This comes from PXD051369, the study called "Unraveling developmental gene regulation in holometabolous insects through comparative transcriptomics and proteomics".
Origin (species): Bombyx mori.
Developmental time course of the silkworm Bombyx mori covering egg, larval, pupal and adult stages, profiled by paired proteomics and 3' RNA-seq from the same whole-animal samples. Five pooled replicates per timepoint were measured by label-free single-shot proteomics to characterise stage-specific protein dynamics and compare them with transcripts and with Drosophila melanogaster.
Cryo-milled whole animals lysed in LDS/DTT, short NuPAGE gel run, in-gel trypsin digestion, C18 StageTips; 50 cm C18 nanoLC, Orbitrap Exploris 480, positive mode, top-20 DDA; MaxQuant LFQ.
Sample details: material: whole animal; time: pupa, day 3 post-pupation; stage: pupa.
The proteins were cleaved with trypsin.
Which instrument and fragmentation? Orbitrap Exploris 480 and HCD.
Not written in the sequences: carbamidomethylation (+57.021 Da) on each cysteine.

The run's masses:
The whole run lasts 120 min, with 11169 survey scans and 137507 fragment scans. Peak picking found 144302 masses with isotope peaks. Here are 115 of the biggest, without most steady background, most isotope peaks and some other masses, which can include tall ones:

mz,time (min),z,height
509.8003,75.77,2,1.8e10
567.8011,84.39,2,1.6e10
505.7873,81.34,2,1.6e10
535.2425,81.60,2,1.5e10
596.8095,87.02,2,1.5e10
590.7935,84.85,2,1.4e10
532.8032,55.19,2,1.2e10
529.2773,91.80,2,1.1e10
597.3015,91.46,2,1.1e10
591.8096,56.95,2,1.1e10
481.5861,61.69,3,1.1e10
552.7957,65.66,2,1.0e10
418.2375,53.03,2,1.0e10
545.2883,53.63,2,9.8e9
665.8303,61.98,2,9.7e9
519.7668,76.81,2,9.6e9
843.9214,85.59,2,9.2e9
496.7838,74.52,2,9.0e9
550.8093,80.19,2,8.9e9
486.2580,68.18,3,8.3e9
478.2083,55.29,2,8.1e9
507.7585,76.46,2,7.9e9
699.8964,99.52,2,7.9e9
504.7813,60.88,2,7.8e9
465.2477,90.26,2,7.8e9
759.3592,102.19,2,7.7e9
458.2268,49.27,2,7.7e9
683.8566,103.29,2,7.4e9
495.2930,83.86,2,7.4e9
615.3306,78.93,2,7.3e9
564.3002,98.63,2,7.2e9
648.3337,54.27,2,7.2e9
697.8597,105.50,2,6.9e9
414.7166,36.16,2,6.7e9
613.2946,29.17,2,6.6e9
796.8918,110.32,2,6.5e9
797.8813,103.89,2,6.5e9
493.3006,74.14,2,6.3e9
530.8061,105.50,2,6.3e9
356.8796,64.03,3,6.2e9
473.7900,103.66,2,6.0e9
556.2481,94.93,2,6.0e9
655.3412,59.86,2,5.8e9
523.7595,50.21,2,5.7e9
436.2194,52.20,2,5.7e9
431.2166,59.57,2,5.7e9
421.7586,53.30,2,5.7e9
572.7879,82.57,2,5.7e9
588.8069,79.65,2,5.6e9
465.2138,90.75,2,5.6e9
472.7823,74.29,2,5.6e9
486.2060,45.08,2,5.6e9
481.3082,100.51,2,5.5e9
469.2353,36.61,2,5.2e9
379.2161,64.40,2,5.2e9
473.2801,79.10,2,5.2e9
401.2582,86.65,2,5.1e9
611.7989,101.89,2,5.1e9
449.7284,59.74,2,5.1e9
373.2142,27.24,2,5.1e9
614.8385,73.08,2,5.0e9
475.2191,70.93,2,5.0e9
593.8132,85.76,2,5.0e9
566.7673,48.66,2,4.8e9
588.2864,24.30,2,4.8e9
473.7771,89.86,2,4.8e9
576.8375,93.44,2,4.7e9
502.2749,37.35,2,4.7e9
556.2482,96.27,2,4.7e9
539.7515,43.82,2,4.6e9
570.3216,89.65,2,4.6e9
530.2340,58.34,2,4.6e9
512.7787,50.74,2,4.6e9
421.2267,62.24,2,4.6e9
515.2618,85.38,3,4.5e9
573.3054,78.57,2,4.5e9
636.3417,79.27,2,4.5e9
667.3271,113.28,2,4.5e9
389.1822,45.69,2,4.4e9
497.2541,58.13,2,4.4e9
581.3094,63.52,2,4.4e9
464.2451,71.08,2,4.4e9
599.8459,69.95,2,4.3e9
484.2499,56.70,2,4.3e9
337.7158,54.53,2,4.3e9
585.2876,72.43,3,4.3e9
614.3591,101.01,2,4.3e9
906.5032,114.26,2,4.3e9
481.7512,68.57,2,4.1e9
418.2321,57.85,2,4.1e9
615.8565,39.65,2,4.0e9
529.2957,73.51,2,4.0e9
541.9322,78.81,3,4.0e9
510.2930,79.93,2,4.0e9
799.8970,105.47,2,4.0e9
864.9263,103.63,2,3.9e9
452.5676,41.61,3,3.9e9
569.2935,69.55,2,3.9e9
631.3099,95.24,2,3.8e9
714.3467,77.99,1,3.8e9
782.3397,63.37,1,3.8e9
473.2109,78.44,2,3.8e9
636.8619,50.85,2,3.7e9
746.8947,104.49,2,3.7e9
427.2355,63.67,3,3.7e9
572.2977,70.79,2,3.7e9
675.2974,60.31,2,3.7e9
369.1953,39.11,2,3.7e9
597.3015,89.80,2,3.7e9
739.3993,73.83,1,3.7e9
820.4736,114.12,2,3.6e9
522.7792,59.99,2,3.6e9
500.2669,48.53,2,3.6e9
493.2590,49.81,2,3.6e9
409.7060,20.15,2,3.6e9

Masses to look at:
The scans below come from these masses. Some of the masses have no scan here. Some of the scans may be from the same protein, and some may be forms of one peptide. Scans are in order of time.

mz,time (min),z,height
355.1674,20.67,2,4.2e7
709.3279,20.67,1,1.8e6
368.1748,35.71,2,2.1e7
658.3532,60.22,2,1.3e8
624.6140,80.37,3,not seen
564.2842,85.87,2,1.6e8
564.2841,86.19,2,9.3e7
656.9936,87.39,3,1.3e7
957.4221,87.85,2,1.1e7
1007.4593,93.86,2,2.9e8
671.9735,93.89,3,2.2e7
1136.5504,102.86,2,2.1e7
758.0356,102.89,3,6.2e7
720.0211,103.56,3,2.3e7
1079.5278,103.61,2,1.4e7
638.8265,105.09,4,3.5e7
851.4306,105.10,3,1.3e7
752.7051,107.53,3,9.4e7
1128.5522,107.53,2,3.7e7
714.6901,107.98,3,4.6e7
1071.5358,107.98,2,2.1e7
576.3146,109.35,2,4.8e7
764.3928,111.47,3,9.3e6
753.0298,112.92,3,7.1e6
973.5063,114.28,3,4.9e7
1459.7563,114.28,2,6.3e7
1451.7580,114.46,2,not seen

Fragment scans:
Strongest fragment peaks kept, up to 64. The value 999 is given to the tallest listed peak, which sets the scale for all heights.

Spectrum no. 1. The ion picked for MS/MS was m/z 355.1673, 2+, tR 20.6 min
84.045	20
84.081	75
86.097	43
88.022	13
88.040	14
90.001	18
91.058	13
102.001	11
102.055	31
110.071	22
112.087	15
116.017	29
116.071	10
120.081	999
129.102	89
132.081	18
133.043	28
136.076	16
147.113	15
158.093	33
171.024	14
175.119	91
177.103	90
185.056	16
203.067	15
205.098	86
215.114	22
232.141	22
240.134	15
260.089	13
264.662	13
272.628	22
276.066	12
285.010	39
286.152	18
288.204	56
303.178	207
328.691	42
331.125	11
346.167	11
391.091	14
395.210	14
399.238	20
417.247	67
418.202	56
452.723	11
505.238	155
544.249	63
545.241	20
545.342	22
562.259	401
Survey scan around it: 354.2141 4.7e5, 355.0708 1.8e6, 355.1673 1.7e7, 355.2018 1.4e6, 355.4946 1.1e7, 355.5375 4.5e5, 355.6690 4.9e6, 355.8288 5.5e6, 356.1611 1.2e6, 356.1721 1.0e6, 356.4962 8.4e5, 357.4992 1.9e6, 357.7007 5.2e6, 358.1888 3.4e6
Plausible peptides:
  FGSDAGR (confidence 99%)
Source protein: Phenoloxidase subunit 1 (Q27451)
Identified fragments: 120.08 is immonium F | 562.26 is y(6) | 303.18 is y(3) | 505.24 is y(5) | 175.12 is y(1) | 177.10 is a(2) | 205.10 is b(2) | 544.25 is y(6)-H2O | 418.20 is y(4) | 158.09 is y(1)-NH3 | 215.11 is y(2)-NH3 | 232.14 is y(2) | 272.63 is y(6)-H2O++ | 286.15 is y(3)-NH3 | 185.06 is internal-SD-H2O | 112.09 is immonium R-NH3 | 203.07 is internal-SD | 88.04 is immonium D | 260.09 is internal-GSD | 331.13 is internal-GSDA

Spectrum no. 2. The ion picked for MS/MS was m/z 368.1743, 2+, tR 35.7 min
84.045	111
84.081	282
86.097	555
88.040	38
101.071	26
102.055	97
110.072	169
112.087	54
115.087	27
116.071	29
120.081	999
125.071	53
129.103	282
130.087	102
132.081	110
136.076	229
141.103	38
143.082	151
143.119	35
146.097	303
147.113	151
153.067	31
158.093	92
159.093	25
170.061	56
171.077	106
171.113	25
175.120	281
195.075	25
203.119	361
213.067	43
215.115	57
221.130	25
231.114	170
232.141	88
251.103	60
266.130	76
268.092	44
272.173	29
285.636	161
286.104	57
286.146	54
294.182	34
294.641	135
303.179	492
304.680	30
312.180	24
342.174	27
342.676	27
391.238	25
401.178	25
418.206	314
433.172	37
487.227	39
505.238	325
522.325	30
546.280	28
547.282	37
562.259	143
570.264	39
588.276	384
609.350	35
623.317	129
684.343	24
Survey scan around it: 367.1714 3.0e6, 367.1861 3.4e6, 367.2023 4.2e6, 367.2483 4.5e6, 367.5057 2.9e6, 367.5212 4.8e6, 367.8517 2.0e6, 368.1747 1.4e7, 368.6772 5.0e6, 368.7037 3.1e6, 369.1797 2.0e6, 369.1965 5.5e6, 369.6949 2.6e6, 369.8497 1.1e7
Plausible peptides:
  (+26.02)-FGSDAGR (confidence 40%)
Source protein: Phenoloxidase subunit 1 (Q27451), if the peptide is right
Identified fragments: 120.08 is immonium F | 303.18 is y(3) | 203.12 is a(2) | 505.24 is y(5) | 418.21 is y(4) | 146.10 is a(1) | 175.12 is y(1) | 231.11 is b(2) | 562.26 is y(6) | 158.09 is y(1)-NH3 | 232.14 is y(2) | 215.12 is y(2)-NH3 | 112.09 is immonium R-NH3 | 487.23 is y(5)-H2O | 88.04 is immonium D | 433.17 is b(4) | 401.18 is y(4)-NH3

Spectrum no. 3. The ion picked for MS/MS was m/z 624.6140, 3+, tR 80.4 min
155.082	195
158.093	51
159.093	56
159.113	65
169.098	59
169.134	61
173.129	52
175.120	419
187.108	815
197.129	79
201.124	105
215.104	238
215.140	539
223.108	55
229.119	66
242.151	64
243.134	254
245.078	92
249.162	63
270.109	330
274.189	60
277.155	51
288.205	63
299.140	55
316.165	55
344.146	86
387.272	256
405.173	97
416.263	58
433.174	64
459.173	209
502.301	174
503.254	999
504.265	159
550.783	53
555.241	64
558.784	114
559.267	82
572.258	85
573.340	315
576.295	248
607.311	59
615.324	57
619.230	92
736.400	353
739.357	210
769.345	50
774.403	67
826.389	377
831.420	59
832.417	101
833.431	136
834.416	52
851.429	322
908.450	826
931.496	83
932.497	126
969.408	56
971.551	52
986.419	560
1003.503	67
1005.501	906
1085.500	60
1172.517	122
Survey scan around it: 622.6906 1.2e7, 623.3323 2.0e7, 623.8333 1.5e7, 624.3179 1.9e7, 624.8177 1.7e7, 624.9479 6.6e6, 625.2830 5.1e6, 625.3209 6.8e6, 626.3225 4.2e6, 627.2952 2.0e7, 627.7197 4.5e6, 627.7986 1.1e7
Plausible peptides:
  DVEDLQSVCSYCQLR (confidence 99%)
Source protein: Phenoloxidase subunit 1 (Q27451)
Identified fragments: 187.11 is a(2) | 986.42 is y(7) | 175.12 is y(1) | 826.39 is y(6) | 576.30 is y(4) | 215.10 is b(2) | 739.36 is y(5) | 459.17 is b(4) | 1172.52 is y(9) | 344.15 is b(3) | 572.26 is b(5) | 559.27 is y(4)-NH3 | 288.21 is y(2) | 1085.50 is y(8) | 416.26 is y(3) | 158.09 is y(1)-NH3 | 769.35 is b(7)-H2O
Probably co-isolated: LEPGDYADLVR, 2+, precursor 624.32. Ions: 243.13 is b(2) | 274.19 is y(2) | 387.27 is y(3) | 502.30 is y(4) | 573.34 is y(5) | 736.40 is y(6) | 851.43 is y(7) | 908.45 is y(8) | 1005.50 is y(9)

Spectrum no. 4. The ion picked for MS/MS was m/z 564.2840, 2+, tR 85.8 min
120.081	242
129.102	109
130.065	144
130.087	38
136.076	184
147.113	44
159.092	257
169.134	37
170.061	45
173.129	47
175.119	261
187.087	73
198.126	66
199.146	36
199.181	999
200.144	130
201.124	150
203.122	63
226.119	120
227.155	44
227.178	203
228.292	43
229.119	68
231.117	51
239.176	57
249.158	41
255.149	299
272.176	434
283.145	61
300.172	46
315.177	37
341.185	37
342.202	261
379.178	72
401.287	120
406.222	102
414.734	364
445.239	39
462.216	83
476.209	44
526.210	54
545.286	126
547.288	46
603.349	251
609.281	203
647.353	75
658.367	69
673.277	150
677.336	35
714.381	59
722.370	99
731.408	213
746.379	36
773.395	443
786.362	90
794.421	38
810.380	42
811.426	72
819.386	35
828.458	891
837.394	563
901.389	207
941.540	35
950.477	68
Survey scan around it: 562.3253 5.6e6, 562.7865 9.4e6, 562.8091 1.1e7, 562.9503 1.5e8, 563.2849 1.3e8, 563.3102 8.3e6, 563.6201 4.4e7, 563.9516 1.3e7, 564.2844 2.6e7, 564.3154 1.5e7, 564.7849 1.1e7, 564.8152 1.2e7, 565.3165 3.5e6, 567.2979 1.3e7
Plausible peptides:
  LIDIFM(+15.99)GM(+15.99)R (confidence 99%)
Source protein: Phenoloxidase subunit 1 (Q27451)
Identified fragments: 199.18 is a(2) | 837.39 is y(7)-CH4SO | 175.12 is y(1) | 342.20 is b(3) | 120.08 is immonium F | 901.39 is y(7) | 227.18 is b(2) | 609.28 is y(5)-CH4SO | 673.28 is y(5) | 722.37 is y(6)-CH4SO | 786.36 is y(6) | 462.22 is y(4)-CH4SO | 379.18 is y(3) | 950.48 is y(8)-CH4SO | 526.21 is y(4) | 315.18 is y(3)-CH4SO

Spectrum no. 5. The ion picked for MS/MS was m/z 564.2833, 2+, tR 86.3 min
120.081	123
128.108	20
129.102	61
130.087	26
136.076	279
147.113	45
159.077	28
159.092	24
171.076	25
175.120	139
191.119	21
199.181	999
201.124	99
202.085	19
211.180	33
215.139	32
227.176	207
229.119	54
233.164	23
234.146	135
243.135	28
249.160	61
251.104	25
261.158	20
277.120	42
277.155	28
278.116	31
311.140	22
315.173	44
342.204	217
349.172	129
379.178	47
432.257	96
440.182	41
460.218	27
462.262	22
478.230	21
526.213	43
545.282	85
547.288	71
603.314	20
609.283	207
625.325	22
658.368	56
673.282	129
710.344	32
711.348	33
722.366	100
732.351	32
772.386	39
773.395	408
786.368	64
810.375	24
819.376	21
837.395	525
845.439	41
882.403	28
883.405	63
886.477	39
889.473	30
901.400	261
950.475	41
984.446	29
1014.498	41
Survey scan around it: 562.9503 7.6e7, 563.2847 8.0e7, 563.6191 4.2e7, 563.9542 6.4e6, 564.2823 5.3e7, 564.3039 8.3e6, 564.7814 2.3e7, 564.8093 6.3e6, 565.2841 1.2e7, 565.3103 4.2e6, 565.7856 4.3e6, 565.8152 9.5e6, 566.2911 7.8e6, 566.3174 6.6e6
Same precursor as scan 4. Shared peaks include scan 4's b(2), b(3), y(1), y(3), y(4), y(5), y(6) and y(7).
Plausible peptides:
  LIDIFM(+15.99)GM(+15.99)R (confidence 99%)
Source protein: Phenoloxidase subunit 1 (Q27451)
Identified fragments: 199.18 is a(2) | 837.40 is y(7)-CH4SO | 901.40 is y(7) | 342.20 is b(3) | 609.28 is y(5)-CH4SO | 227.18 is b(2) | 175.12 is y(1) | 673.28 is y(5) | 120.08 is immonium F | 722.37 is y(6)-CH4SO | 786.37 is y(6) | 379.18 is y(3) | 526.21 is y(4) | 950.48 is y(8)-CH4SO
Probably co-isolated: LYNSILTGDYDSAVR, 3+, precursor 562.95. Ions: 277.16 is b(2) | 432.26 is y(4) | 478.23 is b(4) | 547.29 is y(5) | 882.40 is y(8)

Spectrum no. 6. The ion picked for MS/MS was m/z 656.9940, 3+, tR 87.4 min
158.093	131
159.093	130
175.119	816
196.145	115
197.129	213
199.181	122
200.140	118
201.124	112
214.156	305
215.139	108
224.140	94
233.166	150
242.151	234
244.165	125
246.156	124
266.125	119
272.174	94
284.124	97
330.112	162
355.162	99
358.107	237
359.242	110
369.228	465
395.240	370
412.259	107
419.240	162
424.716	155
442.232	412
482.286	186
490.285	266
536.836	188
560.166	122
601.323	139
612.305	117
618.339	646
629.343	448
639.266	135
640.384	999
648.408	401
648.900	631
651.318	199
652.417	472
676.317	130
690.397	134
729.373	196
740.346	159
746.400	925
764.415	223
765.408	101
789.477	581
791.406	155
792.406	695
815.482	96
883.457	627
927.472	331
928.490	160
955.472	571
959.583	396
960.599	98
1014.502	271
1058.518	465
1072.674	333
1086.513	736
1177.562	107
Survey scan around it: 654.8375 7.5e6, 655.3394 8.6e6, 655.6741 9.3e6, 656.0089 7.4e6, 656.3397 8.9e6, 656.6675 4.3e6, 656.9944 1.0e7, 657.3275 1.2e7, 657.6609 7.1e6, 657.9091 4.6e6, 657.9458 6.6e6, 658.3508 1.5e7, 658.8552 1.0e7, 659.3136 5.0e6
Plausible peptides:
  (+26.02)-RGELFYYMHQQMIAR (confidence 55%)
Source protein: a variant or close relative of Phenoloxidase subunit 1 (Q27451), if the peptide is right
Identified fragments: 746.40 is y(6) | 175.12 is y(1) | 1086.51 is b(8) | 792.41 is b(6) | 618.34 is y(5) | 883.46 is y(7) | 955.47 is b(7) | 1058.52 is a(8) | 629.34 is b(5) | 442.23 is y(7)++ | 927.47 is a(7) | 1014.50 is y(8) | 490.29 is y(4) | 764.42 is a(6) | 651.32 is precursor-NH3+++ | 729.37 is y(6)-NH3 | 740.35 is b(11)++ | 158.09 is y(1)-NH3 | 676.32 is b(10)++ | 246.16 is y(2) | 266.13 is internal-HQ | 359.24 is y(3) | 1177.56 is y(9)

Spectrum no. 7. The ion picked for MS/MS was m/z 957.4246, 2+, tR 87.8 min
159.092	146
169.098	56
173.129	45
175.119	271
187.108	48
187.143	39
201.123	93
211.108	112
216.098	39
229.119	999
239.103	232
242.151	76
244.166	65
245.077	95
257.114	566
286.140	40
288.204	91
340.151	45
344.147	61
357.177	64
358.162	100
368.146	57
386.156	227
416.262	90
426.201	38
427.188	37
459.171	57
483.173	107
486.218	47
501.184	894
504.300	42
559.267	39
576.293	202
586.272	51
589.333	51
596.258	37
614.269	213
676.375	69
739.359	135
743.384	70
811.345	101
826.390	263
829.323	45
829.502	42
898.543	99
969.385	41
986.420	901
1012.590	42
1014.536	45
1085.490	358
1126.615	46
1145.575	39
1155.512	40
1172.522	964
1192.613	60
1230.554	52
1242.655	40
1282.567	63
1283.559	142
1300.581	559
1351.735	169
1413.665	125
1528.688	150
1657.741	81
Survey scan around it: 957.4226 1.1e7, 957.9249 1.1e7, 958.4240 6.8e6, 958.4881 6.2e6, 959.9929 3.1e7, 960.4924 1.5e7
Relative to scan 3, the neutral mass is about 42.01 Da heavier. The peaks in common include that scan's y(2), y(3), y(4), y(5), y(6), y(7), y(8) and y(9). Moved by the same mass: that scan's b(2) to 257.11, b(3) to 386.16, b(4) to 501.18, b(5) to 614.27.
Plausible peptides:
  (+42.01)-DVEDLQSVCSYCQLR (confidence 65%)
Source protein: Phenoloxidase subunit 1 (Q27451), if the peptide is right
Identified fragments: 229.12 is a(2) | 1172.52 is y(9) | 986.42 is y(7) | 501.18 is b(4) | 257.11 is b(2) | 1300.58 is y(10) | 1085.49 is y(8) | 175.12 is y(1) | 826.39 is y(6) | 239.10 is b(2)-H2O | 386.16 is b(3) | 614.27 is b(5) | 576.29 is y(4) | 1528.69 is y(12) | 1283.56 is y(10)-NH3 | 739.36 is y(5) | 1413.67 is y(11) | 483.17 is b(4)-H2O | 811.35 is b(7)-H2O | 358.16 is a(3) | 245.08 is internal-ED | 288.20 is y(2) | 416.26 is y(3) | 1657.74 is y(13) | 242.15 is internal-LQ | 357.18 is internal-DLQ | 1282.57 is y(10)-H2O | 344.15 is internal-VED | 368.15 is b(3)-H2O | 169.10 is internal-SV-H2O | 586.27 is a(5) | 187.11 is internal-SV | 486.22 is internal-EDLQ | 969.39 is y(7)-NH3 | 216.10 is internal-QS | 559.27 is y(4)-NH3 | 596.26 is b(5)-H2O

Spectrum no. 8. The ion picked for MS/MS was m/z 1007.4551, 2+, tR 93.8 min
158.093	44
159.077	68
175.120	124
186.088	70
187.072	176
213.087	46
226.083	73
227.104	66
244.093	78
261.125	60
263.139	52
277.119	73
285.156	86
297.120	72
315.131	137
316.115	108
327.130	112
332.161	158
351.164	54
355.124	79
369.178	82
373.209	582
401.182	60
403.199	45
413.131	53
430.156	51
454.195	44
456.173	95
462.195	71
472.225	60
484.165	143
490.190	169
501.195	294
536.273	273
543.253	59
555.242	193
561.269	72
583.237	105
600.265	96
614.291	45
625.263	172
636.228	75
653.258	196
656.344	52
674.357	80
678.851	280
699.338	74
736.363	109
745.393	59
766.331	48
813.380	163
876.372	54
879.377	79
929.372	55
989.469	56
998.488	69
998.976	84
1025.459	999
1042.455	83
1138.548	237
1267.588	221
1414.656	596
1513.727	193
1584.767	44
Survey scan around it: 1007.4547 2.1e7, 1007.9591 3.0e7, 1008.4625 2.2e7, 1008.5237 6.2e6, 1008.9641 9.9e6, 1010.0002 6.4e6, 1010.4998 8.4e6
Plausible peptides:
  GEENAVFEIPDNYYPEK (confidence 99%)
Source protein: Phenoloxidase subunit 1 (Q27451)
Identified fragments: 1025.46 is y(8) | 1414.66 is y(11) | 373.21 is y(3) | 501.20 is b(5) | 536.27 is y(4) | 1138.55 is y(9) | 1267.59 is y(10) | 653.26 is internal-PDNYY | 1513.73 is y(12) | 187.07 is b(2) | 813.38 is y(6) | 484.17 is b(5)-NH3 | 315.13 is internal-ENA | 327.13 is internal-PDN | 316.12 is b(3) | 583.24 is b(6)-NH3 | 600.27 is b(6) | 285.16 is internal-NAV | 244.09 is internal-EN | 699.34 is y(5) | 277.12 is internal-FE | 226.08 is internal-EN-H2O | 297.12 is internal-ENA-H2O | 186.09 is internal-NA | 159.08 is a(2) | 227.10 is internal-PE | 261.13 is internal-YP | 989.47 is b(9) | 876.37 is b(8) | 413.13 is b(4)-NH3 | 430.16 is b(4) | 213.09 is internal-PD | 158.09 is internal-NA-CO | 1584.77 is y(13)

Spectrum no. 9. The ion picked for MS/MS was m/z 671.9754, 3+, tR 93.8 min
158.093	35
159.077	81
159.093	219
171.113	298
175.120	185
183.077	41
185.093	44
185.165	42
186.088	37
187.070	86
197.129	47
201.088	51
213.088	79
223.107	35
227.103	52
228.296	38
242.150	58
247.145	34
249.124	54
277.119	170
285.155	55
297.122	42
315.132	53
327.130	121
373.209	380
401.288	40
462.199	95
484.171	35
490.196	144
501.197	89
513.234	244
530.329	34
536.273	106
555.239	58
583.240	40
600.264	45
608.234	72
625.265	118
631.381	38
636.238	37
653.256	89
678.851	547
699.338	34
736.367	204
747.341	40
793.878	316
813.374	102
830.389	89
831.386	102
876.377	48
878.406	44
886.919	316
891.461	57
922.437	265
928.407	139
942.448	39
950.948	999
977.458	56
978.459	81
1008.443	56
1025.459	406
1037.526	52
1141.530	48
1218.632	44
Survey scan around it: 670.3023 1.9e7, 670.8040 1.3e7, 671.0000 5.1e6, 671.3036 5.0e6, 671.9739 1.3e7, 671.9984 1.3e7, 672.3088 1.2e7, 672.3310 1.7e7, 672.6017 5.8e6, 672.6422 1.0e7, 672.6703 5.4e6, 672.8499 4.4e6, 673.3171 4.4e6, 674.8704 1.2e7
The same neutral mass as scan 8, at another charge and at about the same time. Shared peaks include scan 8's b(5), b(6), b(8), y(3), y(4), y(5), y(6) and y(8).
Plausible peptides:
  GEENAVFEIPDNYYPEK (confidence 99%)
Source protein: Phenoloxidase subunit 1 (Q27451)
Identified fragments: 1025.46 is y(8) | 373.21 is y(3) | 513.23 is y(8)++ | 490.20 is internal-PDNY | 928.41 is y(7) | 327.13 is internal-PDN | 536.27 is y(4) | 813.37 is y(6) | 501.20 is b(5) | 653.26 is internal-PDNYY | 187.07 is b(2) | 159.08 is a(2) | 1008.44 is y(8)-NH3 | 285.16 is internal-NAV | 315.13 is internal-ENA | 876.38 is b(8) | 600.26 is b(6) | 297.12 is internal-ENA-H2O | 583.24 is b(6)-NH3 | 747.34 is b(7) | 484.17 is b(5)-NH3 | 699.34 is y(5)
Probably co-isolated: IGAWDDYRENYTELLR, 3+, precursor 671.99. Ions: 171.11 is b(2) | 175.12 is y(1) | 242.15 is b(3) | 401.29 is y(3) | 530.33 is y(4) | 631.38 is y(5) | 1037.53 is y(8)

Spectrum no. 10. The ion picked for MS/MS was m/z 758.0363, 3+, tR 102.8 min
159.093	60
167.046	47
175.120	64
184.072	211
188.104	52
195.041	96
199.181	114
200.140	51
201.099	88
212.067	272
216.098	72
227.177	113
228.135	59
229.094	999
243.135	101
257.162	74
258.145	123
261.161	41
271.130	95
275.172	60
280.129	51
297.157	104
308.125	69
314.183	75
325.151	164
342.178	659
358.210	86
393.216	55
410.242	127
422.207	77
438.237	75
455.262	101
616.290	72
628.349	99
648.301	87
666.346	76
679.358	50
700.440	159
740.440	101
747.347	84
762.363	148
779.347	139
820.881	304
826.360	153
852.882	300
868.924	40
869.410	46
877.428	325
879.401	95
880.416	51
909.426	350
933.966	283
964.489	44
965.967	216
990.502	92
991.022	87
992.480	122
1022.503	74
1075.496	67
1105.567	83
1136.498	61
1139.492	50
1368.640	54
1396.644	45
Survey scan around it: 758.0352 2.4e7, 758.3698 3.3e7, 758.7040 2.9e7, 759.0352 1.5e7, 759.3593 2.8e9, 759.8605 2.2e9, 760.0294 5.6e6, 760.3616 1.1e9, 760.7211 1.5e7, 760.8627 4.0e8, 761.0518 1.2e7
Plausible peptides:
  NNLLLFFDRPSEPCFM(+15.99)QK (confidence 99%)
Source protein: Phenoloxidase subunit 1 (Q27451)
Identified fragments: 229.09 is b(2) | 342.18 is b(3) | 909.43 is y(14)++ | 877.43 is y(14)-CH4SO++ | 820.88 is y(13)-CH4SO++ | 852.88 is y(13)++ | 933.97 is y(15)-CH4SO++ | 212.07 is b(2)-NH3 | 965.97 is y(15)++ | 325.15 is b(3)-NH3 | 826.36 is y(6) | 762.36 is y(6)-CH4SO | 779.35 is y(12)++ | 258.15 is y(2)-NH3 | 199.18 is internal-LL-CO | 227.18 is internal-LL | 455.26 is b(4) | 201.10 is a(2) | 648.30 is y(10)++ | 358.21 is y(3)-CH4SO | 747.35 is y(12)-CH4SO++ | 422.21 is y(3) | 314.18 is a(3) | 438.24 is b(4)-NH3 | 1022.50 is y(16)++ | 257.16 is y(2)-H2O | 1075.50 is y(9)-CH4SO | 275.17 is y(2) | 228.14 is internal-NL | 200.14 is internal-NL-CO | 1139.49 is y(9) | 261.16 is internal-LF

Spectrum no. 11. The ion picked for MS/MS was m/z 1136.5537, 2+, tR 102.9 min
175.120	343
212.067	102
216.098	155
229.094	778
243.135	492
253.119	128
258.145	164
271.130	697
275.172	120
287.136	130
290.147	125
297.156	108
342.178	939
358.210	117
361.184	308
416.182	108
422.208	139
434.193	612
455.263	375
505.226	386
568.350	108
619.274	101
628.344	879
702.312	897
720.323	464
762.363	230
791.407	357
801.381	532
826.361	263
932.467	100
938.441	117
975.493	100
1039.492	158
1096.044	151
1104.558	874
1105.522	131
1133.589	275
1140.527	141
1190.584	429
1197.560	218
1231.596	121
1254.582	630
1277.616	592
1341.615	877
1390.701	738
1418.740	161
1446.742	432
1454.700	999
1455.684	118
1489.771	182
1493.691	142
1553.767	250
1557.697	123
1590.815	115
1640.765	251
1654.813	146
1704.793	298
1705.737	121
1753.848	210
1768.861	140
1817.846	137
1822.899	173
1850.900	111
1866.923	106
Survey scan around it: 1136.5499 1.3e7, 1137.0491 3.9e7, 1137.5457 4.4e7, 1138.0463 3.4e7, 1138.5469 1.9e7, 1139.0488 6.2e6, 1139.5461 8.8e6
Same neutral mass as scan 10, at another charge and at about the same time. Recurring here: that scan's b(2), b(3), b(4), y(2), y(3) and y(6).
Plausible peptides:
  NNLLLFFDRPSEPCFM(+15.99)QK (confidence 99%)
Source protein: Phenoloxidase subunit 1 (Q27451)
Identified fragments: 342.18 is b(3) | 1104.56 is precursor-CH4SO++ | 229.09 is b(2) | 1446.74 is b(12) | 455.26 is b(4) | 826.36 is y(6) | 1640.77 is y(13)-CH4SO | 762.36 is y(6)-CH4SO | 1753.85 is y(14)-CH4SO | 1822.90 is a(15) | 258.15 is y(2)-NH3 | 1418.74 is a(12) | 1493.69 is y(12)-CH4SO | 422.21 is y(3) | 1817.85 is y(14) | 1557.70 is y(12) | 1231.60 is y(10)-CH4SO | 275.17 is y(2) | 358.21 is y(3)-CH4SO | 1850.90 is b(15) | 568.35 is b(5) | 1866.92 is y(15)-CH4SO | 212.07 is b(2)-NH3

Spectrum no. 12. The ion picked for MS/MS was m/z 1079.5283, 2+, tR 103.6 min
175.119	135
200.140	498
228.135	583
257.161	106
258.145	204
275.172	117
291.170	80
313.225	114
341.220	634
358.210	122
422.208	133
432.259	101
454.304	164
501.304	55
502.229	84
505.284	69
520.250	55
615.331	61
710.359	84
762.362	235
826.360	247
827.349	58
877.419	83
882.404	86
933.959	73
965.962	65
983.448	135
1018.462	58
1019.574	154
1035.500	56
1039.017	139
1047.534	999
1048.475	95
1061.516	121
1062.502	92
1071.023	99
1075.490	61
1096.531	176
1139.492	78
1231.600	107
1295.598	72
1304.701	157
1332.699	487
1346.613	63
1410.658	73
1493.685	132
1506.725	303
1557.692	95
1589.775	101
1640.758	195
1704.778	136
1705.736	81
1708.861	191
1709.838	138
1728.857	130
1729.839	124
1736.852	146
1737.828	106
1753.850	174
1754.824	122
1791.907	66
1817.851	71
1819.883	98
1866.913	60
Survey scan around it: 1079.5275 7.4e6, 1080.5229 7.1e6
Relative to scan 10, this peptide measures about 114.05 Da lighter. The peaks in common include scan 10's y(2), y(3), y(6), y(9) and y(15)++. Shifted by that mass: scan 10's b(3) to 228.14 (b(2) here), b(4) to 341.22 (b(3) here).
Plausible peptides:
  NLLLFFDRPSEPCFM(+15.99)QK (confidence 99%)
Source protein: Phenoloxidase subunit 1 (Q27451)
Identified fragments: 1047.53 is precursor-CH4SO++ | 341.22 is b(3) | 228.14 is b(2) | 200.14 is a(2) | 1332.70 is b(11) | 826.36 is y(6) | 762.36 is y(6)-CH4SO | 258.15 is y(2)-NH3 | 1640.76 is y(13)-CH4SO | 1708.86 is a(14) | 1753.85 is y(14)-CH4SO | 454.30 is b(4) | 1304.70 is a(11) | 1019.57 is b(8) | 1736.85 is b(14) | 1704.78 is y(13) | 422.21 is y(3) | 1493.69 is y(12)-CH4SO | 358.21 is y(3)-CH4SO | 275.17 is y(2) | 313.23 is a(3) | 1231.60 is y(10)-CH4SO | 257.16 is y(2)-H2O | 1589.78 is b(13) | 1071.02 is precursor-NH3++ | 1819.88 is b(15)-CH4SO | 1557.69 is y(12) | 1139.49 is y(9) | 1295.60 is y(10) | 1817.85 is y(14) | 965.96 is y(15)++ | 1346.61 is y(11)-CH4SO | 1075.49 is y(9)-CH4SO

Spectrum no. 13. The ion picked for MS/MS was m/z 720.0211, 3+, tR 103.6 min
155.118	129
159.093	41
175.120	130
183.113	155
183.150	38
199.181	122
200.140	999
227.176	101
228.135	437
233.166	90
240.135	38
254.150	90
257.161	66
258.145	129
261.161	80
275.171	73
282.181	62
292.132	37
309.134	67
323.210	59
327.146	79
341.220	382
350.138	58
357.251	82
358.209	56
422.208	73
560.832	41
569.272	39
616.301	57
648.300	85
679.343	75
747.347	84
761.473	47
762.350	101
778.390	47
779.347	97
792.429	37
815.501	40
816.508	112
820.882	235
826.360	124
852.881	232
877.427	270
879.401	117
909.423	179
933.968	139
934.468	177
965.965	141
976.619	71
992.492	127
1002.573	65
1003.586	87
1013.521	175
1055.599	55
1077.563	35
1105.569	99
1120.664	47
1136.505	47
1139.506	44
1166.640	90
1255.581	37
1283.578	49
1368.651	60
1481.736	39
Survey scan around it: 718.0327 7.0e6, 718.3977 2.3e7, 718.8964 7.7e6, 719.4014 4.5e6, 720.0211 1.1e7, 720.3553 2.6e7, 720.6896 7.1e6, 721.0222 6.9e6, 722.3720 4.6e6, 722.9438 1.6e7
The same neutral mass as scan 12, in a different charge state and at about the same time. Recurring here: scan 12's b(2), b(3), y(2), y(3), y(6) and y(15)++.
Plausible peptides:
  NLLLFFDRPSEPCFM(+15.99)QK (confidence 99%)
Source protein: Phenoloxidase subunit 1 (Q27451)
Identified fragments: 200.14 is a(2) | 228.14 is b(2) | 341.22 is b(3) | 877.43 is y(14)-CH4SO++ | 820.88 is y(13)-CH4SO++ | 852.88 is y(13)++ | 909.42 is y(14)++ | 934.47 is y(15)-CH4SO++ iso1 | 965.97 is y(15)++ | 933.97 is y(15)-CH4SO++ | 258.15 is y(2)-NH3 | 826.36 is y(6) | 199.18 is internal-LL-CO | 227.18 is internal-LL | 779.35 is y(12)++ | 233.17 is internal-LF-CO | 648.30 is y(10)++ | 747.35 is y(12)-CH4SO++ | 261.16 is internal-LF | 422.21 is y(3) | 275.17 is y(2) | 257.16 is y(2)-H2O | 323.21 is b(3)-H2O | 616.30 is y(10)-CH4SO++ | 358.21 is y(3)-CH4SO | 569.27 is y(4)

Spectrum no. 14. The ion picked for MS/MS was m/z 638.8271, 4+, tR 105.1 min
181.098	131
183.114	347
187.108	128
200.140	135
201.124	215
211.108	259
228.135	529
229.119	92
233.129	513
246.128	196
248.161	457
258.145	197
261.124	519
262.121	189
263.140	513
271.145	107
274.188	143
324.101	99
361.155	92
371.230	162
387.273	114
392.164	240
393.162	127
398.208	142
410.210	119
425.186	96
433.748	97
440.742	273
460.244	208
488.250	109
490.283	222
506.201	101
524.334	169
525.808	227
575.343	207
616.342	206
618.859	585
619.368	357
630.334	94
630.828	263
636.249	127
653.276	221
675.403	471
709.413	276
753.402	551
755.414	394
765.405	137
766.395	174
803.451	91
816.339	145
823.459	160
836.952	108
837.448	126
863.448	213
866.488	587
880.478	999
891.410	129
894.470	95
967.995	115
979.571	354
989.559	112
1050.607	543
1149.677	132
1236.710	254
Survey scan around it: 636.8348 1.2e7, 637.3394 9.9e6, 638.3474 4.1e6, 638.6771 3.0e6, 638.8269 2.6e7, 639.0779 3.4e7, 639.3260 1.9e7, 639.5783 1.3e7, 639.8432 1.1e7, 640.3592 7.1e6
Plausible peptides:
  INPYMFNYCLSVAILHRPDTK (confidence 99%)
Source protein: Phenoloxidase subunit 1 (Q27451)
Identified fragments: 866.49 is y(7) | 618.86 is y(11)++ | 753.40 is y(6) | 1050.61 is y(9) | 228.14 is b(2) | 261.12 is internal-PY | 233.13 is internal-PY-CO | 675.40 is y(12)++ | 248.16 is y(2) | 755.41 is y(13)++ | 979.57 is y(8) | 183.11 is internal-LS-H2O | 211.11 is b(2)-NH3 | 1236.71 is y(11) | 392.16 is internal-PYM | 525.81 is y(9)++ | 653.28 is internal-PYMFN | 201.12 is internal-LS | 460.24 is y(4) | 575.34 is y(10)++ | 616.34 is y(5) | 258.15 is internal-SVA | 262.12 is internal-FN | 371.23 is internal-LSVA | 816.34 is internal-PYMFNY | 200.14 is a(2) | 1149.68 is y(10) | 187.11 is internal-SV | 393.16 is internal-MFN | 837.45 is y(14)++ iso1 | 488.25 is b(4) | 836.95 is y(14)++ | 324.10 is internal-YC | 433.75 is y(7)++ | 425.19 is internal-FNY | 361.16 is internal-CLS

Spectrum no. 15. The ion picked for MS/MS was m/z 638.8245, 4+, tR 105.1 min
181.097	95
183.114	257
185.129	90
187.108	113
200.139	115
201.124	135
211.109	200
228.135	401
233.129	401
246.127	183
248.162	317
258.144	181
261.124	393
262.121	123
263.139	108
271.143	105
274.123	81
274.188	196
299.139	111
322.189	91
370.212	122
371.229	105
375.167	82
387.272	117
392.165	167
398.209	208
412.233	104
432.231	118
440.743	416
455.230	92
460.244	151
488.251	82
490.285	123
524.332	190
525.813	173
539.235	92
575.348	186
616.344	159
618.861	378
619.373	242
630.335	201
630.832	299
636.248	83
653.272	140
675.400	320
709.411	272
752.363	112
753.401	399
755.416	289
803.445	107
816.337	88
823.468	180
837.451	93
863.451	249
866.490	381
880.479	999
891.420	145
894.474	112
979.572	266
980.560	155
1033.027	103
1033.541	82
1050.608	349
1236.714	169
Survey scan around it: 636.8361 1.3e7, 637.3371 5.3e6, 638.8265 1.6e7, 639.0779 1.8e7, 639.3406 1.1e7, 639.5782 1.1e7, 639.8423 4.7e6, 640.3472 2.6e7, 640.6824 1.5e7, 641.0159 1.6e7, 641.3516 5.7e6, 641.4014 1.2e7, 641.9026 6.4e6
The same precursor as scan 14 and at about the same time. Shared peaks include that scan's y(8), y(9), y(9)++, y(10)++, y(11), y(11)++, y(12)++ and y(13)++.
Plausible peptides:
  INPYMFNYCLSVAILHRPDTK (confidence 99%)
Source protein: Phenoloxidase subunit 1 (Q27451)
Identified fragments: 228.14 is b(2) | 753.40 is y(6) | 866.49 is y(7) | 618.86 is y(11)++ | 1050.61 is y(9) | 675.40 is y(12)++ | 248.16 is y(2) | 755.42 is y(13)++ | 979.57 is y(8) | 211.11 is b(2)-NH3 | 575.35 is y(10)++ | 258.14 is internal-SVA | 525.81 is y(9)++ | 1236.71 is y(11) | 392.17 is internal-PYM | 616.34 is y(5) | 460.24 is y(4) | 490.29 is y(8)++ | 200.14 is a(2) | 371.23 is internal-LSVA | 1033.03 is y(17)++ | 539.24 is internal-PYMF | 816.34 is internal-PYMFNY | 488.25 is b(4) | 375.17 is internal-NPY

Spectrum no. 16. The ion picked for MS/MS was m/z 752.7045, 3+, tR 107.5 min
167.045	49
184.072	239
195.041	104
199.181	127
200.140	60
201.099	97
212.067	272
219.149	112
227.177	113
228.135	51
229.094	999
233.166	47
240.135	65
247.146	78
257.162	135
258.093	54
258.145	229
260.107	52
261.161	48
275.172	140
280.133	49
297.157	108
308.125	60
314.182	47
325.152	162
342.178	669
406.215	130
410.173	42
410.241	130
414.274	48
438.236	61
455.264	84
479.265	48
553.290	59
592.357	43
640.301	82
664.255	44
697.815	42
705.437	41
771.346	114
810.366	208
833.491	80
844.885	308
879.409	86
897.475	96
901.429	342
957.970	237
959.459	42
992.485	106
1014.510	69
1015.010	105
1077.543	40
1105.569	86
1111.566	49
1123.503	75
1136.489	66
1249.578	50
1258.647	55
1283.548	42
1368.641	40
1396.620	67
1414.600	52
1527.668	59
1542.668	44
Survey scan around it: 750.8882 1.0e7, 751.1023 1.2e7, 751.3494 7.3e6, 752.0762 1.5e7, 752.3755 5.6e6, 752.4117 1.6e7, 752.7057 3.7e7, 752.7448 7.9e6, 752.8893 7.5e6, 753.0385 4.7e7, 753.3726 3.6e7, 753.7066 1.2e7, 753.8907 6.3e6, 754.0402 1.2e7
Against scan 10, this peptide measures about 16.00 Da lighter. Recurring here: scan 10's b(2), b(3), b(4) and y(2). Moved by the same mass, divided by the ion's charge: that scan's y(3) to 406.22, y(6) to 810.37, y(9) to 1123.50, y(10)++ to 640.30, y(12)++ to 771.35.
Plausible peptides:
  NNLLLFFDRPSEPCFMQK (confidence 99%)
Source protein: Phenoloxidase subunit 1 (Q27451)
Identified fragments: 229.09 is b(2) | 342.18 is b(3) | 901.43 is y(14)++ | 844.89 is y(13)++ | 212.07 is b(2)-NH3 | 957.97 is y(15)++ | 258.15 is y(2)-NH3 | 810.37 is y(6) | 325.15 is b(3)-NH3 | 275.17 is y(2) | 257.16 is y(2)-H2O | 406.22 is y(3) | 199.18 is internal-LL-CO | 771.35 is y(12)++ | 227.18 is internal-LL | 1015.01 is y(16)++ iso1 | 201.10 is a(2) | 455.26 is b(4) | 640.30 is y(10)++ | 1123.50 is y(9) | 1014.51 is y(16)++ | 438.24 is b(4)-NH3 | 200.14 is internal-NL-CO | 258.09 is internal-PC | 260.11 is internal-MQ | 228.14 is internal-NL | 261.16 is internal-LF | 314.18 is a(3) | 233.17 is internal-LF-CO | 410.17 is internal-FFD | 697.82 is y(11)++

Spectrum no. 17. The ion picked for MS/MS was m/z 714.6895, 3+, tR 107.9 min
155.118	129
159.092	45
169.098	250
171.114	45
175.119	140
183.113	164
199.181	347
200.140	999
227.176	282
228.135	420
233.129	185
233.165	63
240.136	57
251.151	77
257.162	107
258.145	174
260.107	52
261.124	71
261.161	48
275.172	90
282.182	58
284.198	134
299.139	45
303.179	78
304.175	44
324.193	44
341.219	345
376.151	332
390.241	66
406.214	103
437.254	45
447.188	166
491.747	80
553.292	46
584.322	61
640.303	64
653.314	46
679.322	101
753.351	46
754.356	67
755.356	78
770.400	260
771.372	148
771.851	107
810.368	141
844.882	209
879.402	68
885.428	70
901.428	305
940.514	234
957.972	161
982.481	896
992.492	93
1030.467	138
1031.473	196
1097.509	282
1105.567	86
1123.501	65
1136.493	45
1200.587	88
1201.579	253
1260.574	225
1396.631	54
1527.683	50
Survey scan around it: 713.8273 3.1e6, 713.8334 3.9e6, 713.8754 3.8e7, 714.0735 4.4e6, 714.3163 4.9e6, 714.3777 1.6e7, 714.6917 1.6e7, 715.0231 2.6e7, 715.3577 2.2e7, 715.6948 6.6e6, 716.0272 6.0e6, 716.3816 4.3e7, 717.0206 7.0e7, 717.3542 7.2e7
Compared with scan 13, the neutral mass is about 15.99 Da lighter. The peaks in common include scan 13's b(2), b(3) and y(2). Moved by the same mass, divided by the ion's charge: scan 13's y(3) to 406.21, y(6) to 810.37, y(10)++ to 640.30, y(13)++ to 844.88, y(14)++ to 901.43.
Plausible peptides:
  NLLLFFDRPSEPCFMQK (confidence 99%)
Source protein: Phenoloxidase subunit 1 (Q27451)
Identified fragments: 200.14 is a(2) | 228.14 is b(2) | 341.22 is b(3) | 901.43 is y(14)++ | 844.88 is y(13)++ | 258.15 is y(2)-NH3 | 957.97 is y(15)++ | 810.37 is y(6) | 257.16 is y(2)-H2O | 406.21 is y(3) | 275.17 is y(2) | 1123.50 is y(9) | 640.30 is y(10)++ | 324.19 is b(3)-NH3

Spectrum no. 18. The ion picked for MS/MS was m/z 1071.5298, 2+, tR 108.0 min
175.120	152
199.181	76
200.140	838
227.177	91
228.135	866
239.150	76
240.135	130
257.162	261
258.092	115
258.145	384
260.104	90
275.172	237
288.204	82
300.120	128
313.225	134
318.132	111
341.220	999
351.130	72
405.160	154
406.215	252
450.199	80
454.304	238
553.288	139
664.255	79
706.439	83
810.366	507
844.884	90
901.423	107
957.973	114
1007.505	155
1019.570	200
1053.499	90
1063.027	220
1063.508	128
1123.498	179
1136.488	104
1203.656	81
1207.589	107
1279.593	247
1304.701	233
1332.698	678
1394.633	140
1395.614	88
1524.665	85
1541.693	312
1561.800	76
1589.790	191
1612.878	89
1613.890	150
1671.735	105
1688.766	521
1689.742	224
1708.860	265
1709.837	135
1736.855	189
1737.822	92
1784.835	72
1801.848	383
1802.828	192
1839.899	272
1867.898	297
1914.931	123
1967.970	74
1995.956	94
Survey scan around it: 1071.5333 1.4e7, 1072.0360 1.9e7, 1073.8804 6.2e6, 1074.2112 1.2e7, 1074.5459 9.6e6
Same neutral mass as scan 17, in a different charge state and at about the same time. Recurring here: scan 17's b(3), y(2), y(3), y(6), y(9), y(13)++, y(14)++ and y(15)++.
Plausible peptides:
  NLLLFFDRPSEPCFMQK (confidence 99%)
Source protein: Phenoloxidase subunit 1 (Q27451)
Identified fragments: 341.22 is b(3) | 228.14 is b(2) | 200.14 is a(2) | 1332.70 is b(11) | 1688.77 is y(13) | 810.37 is y(6) | 258.15 is y(2)-NH3 | 1801.85 is y(14) | 1541.69 is y(12) | 1867.90 is b(15) | 1839.90 is a(15) | 1708.86 is a(14) | 257.16 is y(2)-H2O | 406.22 is y(3) | 1279.59 is y(10) | 454.30 is b(4) | 275.17 is y(2) | 1304.70 is a(11) | 1063.03 is precursor-NH3++ | 1019.57 is b(8) | 1589.79 is b(13) | 1736.86 is b(14) | 1123.50 is y(9) | 405.16 is internal-PCF | 1394.63 is y(11) | 553.29 is y(4) | 313.23 is a(3) | 1914.93 is y(15) | 258.09 is internal-PC | 957.97 is y(15)++ | 901.42 is y(14)++ | 1671.74 is y(13)-NH3 | 1995.96 is b(16) | 227.18 is internal-LL | 844.88 is y(13)++ | 1524.67 is y(12)-NH3 | 1203.66 is b(10) | 199.18 is internal-LL-CO | 1967.97 is a(16) | 1784.84 is y(14)-NH3

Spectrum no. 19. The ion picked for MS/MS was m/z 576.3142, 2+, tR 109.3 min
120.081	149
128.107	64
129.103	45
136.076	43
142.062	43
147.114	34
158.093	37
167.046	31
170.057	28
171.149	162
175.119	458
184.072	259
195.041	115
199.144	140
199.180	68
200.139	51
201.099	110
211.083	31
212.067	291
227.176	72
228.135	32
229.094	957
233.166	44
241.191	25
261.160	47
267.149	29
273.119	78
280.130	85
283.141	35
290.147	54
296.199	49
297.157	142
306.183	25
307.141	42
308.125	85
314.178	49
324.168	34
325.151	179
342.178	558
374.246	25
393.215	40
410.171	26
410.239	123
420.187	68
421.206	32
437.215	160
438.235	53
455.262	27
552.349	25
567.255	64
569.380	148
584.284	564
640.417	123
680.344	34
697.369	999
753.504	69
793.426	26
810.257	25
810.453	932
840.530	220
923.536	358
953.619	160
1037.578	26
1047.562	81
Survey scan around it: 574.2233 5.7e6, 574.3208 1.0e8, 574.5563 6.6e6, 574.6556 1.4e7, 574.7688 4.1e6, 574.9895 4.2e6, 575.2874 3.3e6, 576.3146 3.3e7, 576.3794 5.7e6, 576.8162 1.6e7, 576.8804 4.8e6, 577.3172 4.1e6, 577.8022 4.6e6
Against scan 16, this peptide measures about 1104.48 Da lighter. Shared peaks include scan 16's b(2), b(3) and b(4).
Plausible peptides:
  NNLLLFFDR (confidence 99%)
Source protein: Phenoloxidase subunit 1 (Q27451)
Identified fragments: 697.37 is y(5) | 229.09 is b(2) | 810.45 is y(6) | 584.28 is y(4) | 342.18 is b(3) | 175.12 is y(1) | 923.54 is y(7) | 212.07 is b(2)-NH3 | 325.15 is b(3)-NH3 | 437.22 is y(3) | 120.08 is immonium F | 201.10 is a(2) | 273.12 is y(2)-NH3 | 227.18 is internal-LL | 199.18 is internal-LL-CO | 420.19 is y(3)-NH3 | 567.26 is y(4)-NH3 | 290.15 is y(2) | 438.24 is b(4)-NH3 | 200.14 is internal-NL-CO | 261.16 is internal-LF | 233.17 is internal-LF-CO | 158.09 is y(1)-NH3 | 324.17 is b(3)-H2O | 680.34 is y(5)-NH3 | 228.14 is internal-NL | 211.08 is b(2)-H2O | 455.26 is b(4) | 410.17 is internal-FFD | 793.43 is y(6)-NH3 | 1037.58 is y(8) | 374.25 is internal-LLF

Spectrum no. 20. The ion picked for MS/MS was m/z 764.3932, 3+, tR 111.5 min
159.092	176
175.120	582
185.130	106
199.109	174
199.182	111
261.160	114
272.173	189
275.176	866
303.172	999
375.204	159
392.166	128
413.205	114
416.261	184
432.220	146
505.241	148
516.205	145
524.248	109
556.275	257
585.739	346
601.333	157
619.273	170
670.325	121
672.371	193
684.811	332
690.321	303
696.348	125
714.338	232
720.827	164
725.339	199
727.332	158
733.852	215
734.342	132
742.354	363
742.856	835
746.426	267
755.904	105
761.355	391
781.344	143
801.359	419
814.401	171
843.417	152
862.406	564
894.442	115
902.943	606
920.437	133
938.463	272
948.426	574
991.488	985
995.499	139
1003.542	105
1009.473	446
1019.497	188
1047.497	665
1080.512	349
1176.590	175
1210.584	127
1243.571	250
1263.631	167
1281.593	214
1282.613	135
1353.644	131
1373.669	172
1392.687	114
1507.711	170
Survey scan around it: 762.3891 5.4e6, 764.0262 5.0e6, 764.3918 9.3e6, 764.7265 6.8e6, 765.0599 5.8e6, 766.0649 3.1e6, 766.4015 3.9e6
Plausible peptides:
  (+42.01)-IFIAPTVDESGKPLSFDEQR (confidence 50%)
Source protein: a variant or close relative of Phenoloxidase subunit 1 (Q27451), if the peptide is right
Identified fragments: 303.17 is b(2) | 991.49 is y(8) | 275.18 is a(2) | 902.94 is y(16)++ | 175.12 is y(1) | 938.46 is y(17)++ | 416.26 is b(3) | 1176.59 is y(10) | 1507.71 is y(13) | 1263.63 is y(11) | 432.22 is y(3) | 781.34 is y(6) | 894.44 is y(7) | 1392.69 is y(12) | 413.21 is internal-PTVD | 755.90 is b(14)++

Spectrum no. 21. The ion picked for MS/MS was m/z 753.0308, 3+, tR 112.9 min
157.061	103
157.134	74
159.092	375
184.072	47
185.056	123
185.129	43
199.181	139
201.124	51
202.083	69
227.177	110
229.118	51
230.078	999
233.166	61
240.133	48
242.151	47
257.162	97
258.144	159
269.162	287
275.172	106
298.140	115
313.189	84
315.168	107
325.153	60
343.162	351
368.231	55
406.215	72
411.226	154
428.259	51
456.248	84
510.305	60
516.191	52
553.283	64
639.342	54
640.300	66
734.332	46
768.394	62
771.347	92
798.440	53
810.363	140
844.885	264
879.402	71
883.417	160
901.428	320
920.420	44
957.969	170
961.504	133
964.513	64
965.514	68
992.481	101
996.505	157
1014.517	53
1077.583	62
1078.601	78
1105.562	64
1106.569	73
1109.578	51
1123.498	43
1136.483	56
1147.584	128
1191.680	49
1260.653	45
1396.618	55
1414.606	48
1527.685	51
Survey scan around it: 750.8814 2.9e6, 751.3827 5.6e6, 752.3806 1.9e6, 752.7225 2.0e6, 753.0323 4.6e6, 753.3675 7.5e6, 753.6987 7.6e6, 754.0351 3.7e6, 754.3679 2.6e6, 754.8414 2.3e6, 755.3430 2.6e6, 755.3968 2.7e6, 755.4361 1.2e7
Compared with scan 16, the neutral mass is about 0.98 Da heavier. The peaks in common include that scan's y(6), y(9), y(10)++, y(12)++, y(13)++, y(14)++, y(15)++ and y(16)++. Moved by the same mass: that scan's b(2) to 230.08, b(3) to 343.16, b(4) to 456.25.
Plausible peptides:
  N(+0.98)NLLLFFDRPSEPCFMQK (confidence 50%)
  NN(+0.98)LLLFFDRPSEPCFMQK (confidence 45%)
Same sequence; the site is what is uncertain.
Source protein: Phenoloxidase subunit 1 (Q27451)
Identified fragments for the leading candidate: 230.08 is b(2) | 343.16 is b(3) | 901.43 is y(14)++ | 844.89 is y(13)++ | 957.97 is y(15)++ | 258.14 is y(2)-NH3 | 810.36 is y(6) | 199.18 is internal-LL-CO | 227.18 is internal-LL | 315.17 is a(3) | 275.17 is y(2) | 257.16 is y(2)-H2O | 771.35 is y(12)++ | 456.25 is b(4) | 406.22 is y(3) | 202.08 is a(2) | 640.30 is y(10)++ | 553.28 is y(4) | 325.15 is b(3)-H2O | 1014.52 is y(16)++ | 1123.50 is y(9)

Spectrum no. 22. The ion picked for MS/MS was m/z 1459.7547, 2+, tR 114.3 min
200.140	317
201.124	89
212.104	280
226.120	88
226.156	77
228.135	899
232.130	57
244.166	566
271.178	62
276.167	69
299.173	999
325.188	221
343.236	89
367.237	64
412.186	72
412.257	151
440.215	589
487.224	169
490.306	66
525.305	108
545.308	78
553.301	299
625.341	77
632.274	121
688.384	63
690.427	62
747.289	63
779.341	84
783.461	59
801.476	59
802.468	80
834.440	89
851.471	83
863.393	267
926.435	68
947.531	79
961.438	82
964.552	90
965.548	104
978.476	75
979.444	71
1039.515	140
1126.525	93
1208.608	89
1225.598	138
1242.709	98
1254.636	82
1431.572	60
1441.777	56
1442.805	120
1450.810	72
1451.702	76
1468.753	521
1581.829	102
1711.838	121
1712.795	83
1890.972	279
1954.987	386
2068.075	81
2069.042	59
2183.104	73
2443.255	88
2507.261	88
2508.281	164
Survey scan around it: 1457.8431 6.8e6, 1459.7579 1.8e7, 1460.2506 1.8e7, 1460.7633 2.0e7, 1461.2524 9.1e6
Plausible peptides:
  NIALPNLDLPM(+15.99)ELPYNEQFSLFVPK (confidence 99%)
Source protein: Phenoloxidase subunit 1 (Q27451)
Identified fragments: 299.17 is b(3) | 228.14 is b(2) | 440.22 is internal-PNLD | 244.17 is y(2) | 1468.75 is y(12) | 1954.99 is y(16) | 200.14 is a(2) | 553.30 is internal-PNLDL | 212.10 is internal-PN | 1890.97 is y(16)-CH4SO | 325.19 is internal-LPN | 487.22 is internal-LPM(+15.99)E | 2508.28 is y(21) iso1 | 412.26 is b(4) | 632.27 is internal-PYNEQ | 965.55 is y(8) | 1581.83 is y(13) | 964.55 is b(9) | 834.44 is b(8)-NH3 | 201.12 is internal-SL | 343.24 is y(3) | 2443.26 is y(21)-CH4SO | 2507.26 is y(21) | 779.34 is internal-PYNEQF | 851.47 is b(8) | 2068.08 is y(17) | 947.53 is b(9)-NH3 | 226.16 is y(2)-H2O | 2183.10 is y(18) | 490.31 is y(4) | 271.18 is a(3) | 690.43 is y(6)

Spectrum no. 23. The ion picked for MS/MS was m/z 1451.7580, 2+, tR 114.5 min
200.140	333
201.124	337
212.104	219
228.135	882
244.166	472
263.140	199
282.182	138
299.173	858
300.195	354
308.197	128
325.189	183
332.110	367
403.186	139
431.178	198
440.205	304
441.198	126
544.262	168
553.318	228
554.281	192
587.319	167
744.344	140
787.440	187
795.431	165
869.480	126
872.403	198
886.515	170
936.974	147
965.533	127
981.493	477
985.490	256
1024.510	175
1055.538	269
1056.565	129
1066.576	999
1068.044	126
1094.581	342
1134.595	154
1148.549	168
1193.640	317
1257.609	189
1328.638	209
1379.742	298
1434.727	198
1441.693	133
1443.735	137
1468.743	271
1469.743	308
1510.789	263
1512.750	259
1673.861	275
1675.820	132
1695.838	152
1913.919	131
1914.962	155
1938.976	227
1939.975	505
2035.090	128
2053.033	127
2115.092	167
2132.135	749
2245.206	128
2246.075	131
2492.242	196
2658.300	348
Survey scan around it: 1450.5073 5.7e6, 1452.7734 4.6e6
Relative to scan 22, this peptide measures about 15.99 Da lighter. Shared peaks include scan 22's b(2), b(3), y(2), y(8) and y(12). Shifted by that mass: scan 22's y(16) to 1938.98.
Plausible peptides:
  NIALPNLDLPMELPYNEQFSLFVPK (confidence 90%)
Source protein: Phenoloxidase subunit 1 (Q27451)
Identified fragments: 228.14 is b(2) | 299.17 is b(3) | 1939.98 is y(16) iso1 | 244.17 is y(2) | 1094.58 is y(9) | 200.14 is a(2) | 1469.74 is y(12) iso1 | 1468.74 is y(12) | 1938.98 is y(16) | 325.19 is internal-LPN | 282.18 is internal-ALP | 965.53 is y(8)

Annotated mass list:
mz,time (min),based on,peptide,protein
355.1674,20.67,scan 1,FGSDAGR,Phenoloxidase subunit 1 (Q27451)
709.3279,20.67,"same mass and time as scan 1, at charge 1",FGSDAGR,Phenoloxidase subunit 1 (Q27451)
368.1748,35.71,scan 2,(+26.02)-FGSDAGR (only a guess),"Phenoloxidase subunit 1 (Q27451), if the peptide is right"
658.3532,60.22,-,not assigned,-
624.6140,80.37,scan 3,DVEDLQSVCSYCQLR,Phenoloxidase subunit 1 (Q27451)
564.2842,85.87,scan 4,LIDIFM(+15.99)GM(+15.99)R,Phenoloxidase subunit 1 (Q27451)
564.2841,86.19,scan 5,LIDIFM(+15.99)GM(+15.99)R,Phenoloxidase subunit 1 (Q27451)
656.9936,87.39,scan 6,(+26.02)-RGELFYYMHQQMIAR (uncertain),"a variant or close relative of Phenoloxidase subunit 1 (Q27451), if the peptide is right"
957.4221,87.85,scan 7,(+42.01)-DVEDLQSVCSYCQLR (uncertain),"Phenoloxidase subunit 1 (Q27451), if the peptide is right"
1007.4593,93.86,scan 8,GEENAVFEIPDNYYPEK,Phenoloxidase subunit 1 (Q27451)
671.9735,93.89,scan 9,GEENAVFEIPDNYYPEK,Phenoloxidase subunit 1 (Q27451)
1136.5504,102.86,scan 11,NNLLLFFDRPSEPCFM(+15.99)QK,Phenoloxidase subunit 1 (Q27451)
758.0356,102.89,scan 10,NNLLLFFDRPSEPCFM(+15.99)QK,Phenoloxidase subunit 1 (Q27451)
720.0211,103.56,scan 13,NLLLFFDRPSEPCFM(+15.99)QK,Phenoloxidase subunit 1 (Q27451)
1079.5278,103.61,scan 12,NLLLFFDRPSEPCFM(+15.99)QK,Phenoloxidase subunit 1 (Q27451)
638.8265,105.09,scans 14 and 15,INPYMFNYCLSVAILHRPDTK,Phenoloxidase subunit 1 (Q27451)
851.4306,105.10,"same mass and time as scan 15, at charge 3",INPYMFNYCLSVAILHRPDTK,Phenoloxidase subunit 1 (Q27451)
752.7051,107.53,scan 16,NNLLLFFDRPSEPCFMQK,Phenoloxidase subunit 1 (Q27451)
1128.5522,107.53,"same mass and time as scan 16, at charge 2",NNLLLFFDRPSEPCFMQK,Phenoloxidase subunit 1 (Q27451)
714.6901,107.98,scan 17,NLLLFFDRPSEPCFMQK,Phenoloxidase subunit 1 (Q27451)
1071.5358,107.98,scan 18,NLLLFFDRPSEPCFMQK,Phenoloxidase subunit 1 (Q27451)
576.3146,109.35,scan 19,NNLLLFFDR,Phenoloxidase subunit 1 (Q27451)
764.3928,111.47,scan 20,(+42.01)-IFIAPTVDESGKPLSFDEQR (only a guess),"a variant or close relative of Phenoloxidase subunit 1 (Q27451), if the peptide is right"
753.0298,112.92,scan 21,N(+0.98)NLLLFFDRPSEPCFMQK (site uncertain),Phenoloxidase subunit 1 (Q27451)
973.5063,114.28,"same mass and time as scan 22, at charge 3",NIALPNLDLPM(+15.99)ELPYNEQFSLFVPK,Phenoloxidase subunit 1 (Q27451)
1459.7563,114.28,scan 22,NIALPNLDLPM(+15.99)ELPYNEQFSLFVPK,Phenoloxidase subunit 1 (Q27451)
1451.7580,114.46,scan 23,NIALPNLDLPMELPYNEQFSLFVPK,Phenoloxidase subunit 1 (Q27451)

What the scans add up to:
- Scans 1, 3, 4, 5, 8, 9, 10, 11, 12, 13, 14, 15, 16, 17, 18, 19, 21, 22 and 23: 9 peptides of Phenoloxidase subunit 1 (Q27451). These scans cover residues 6-40, 52-58, 64-88 and 96-140 of its 685 residues. Scans 2, 6, 7 and 20 may belong here too.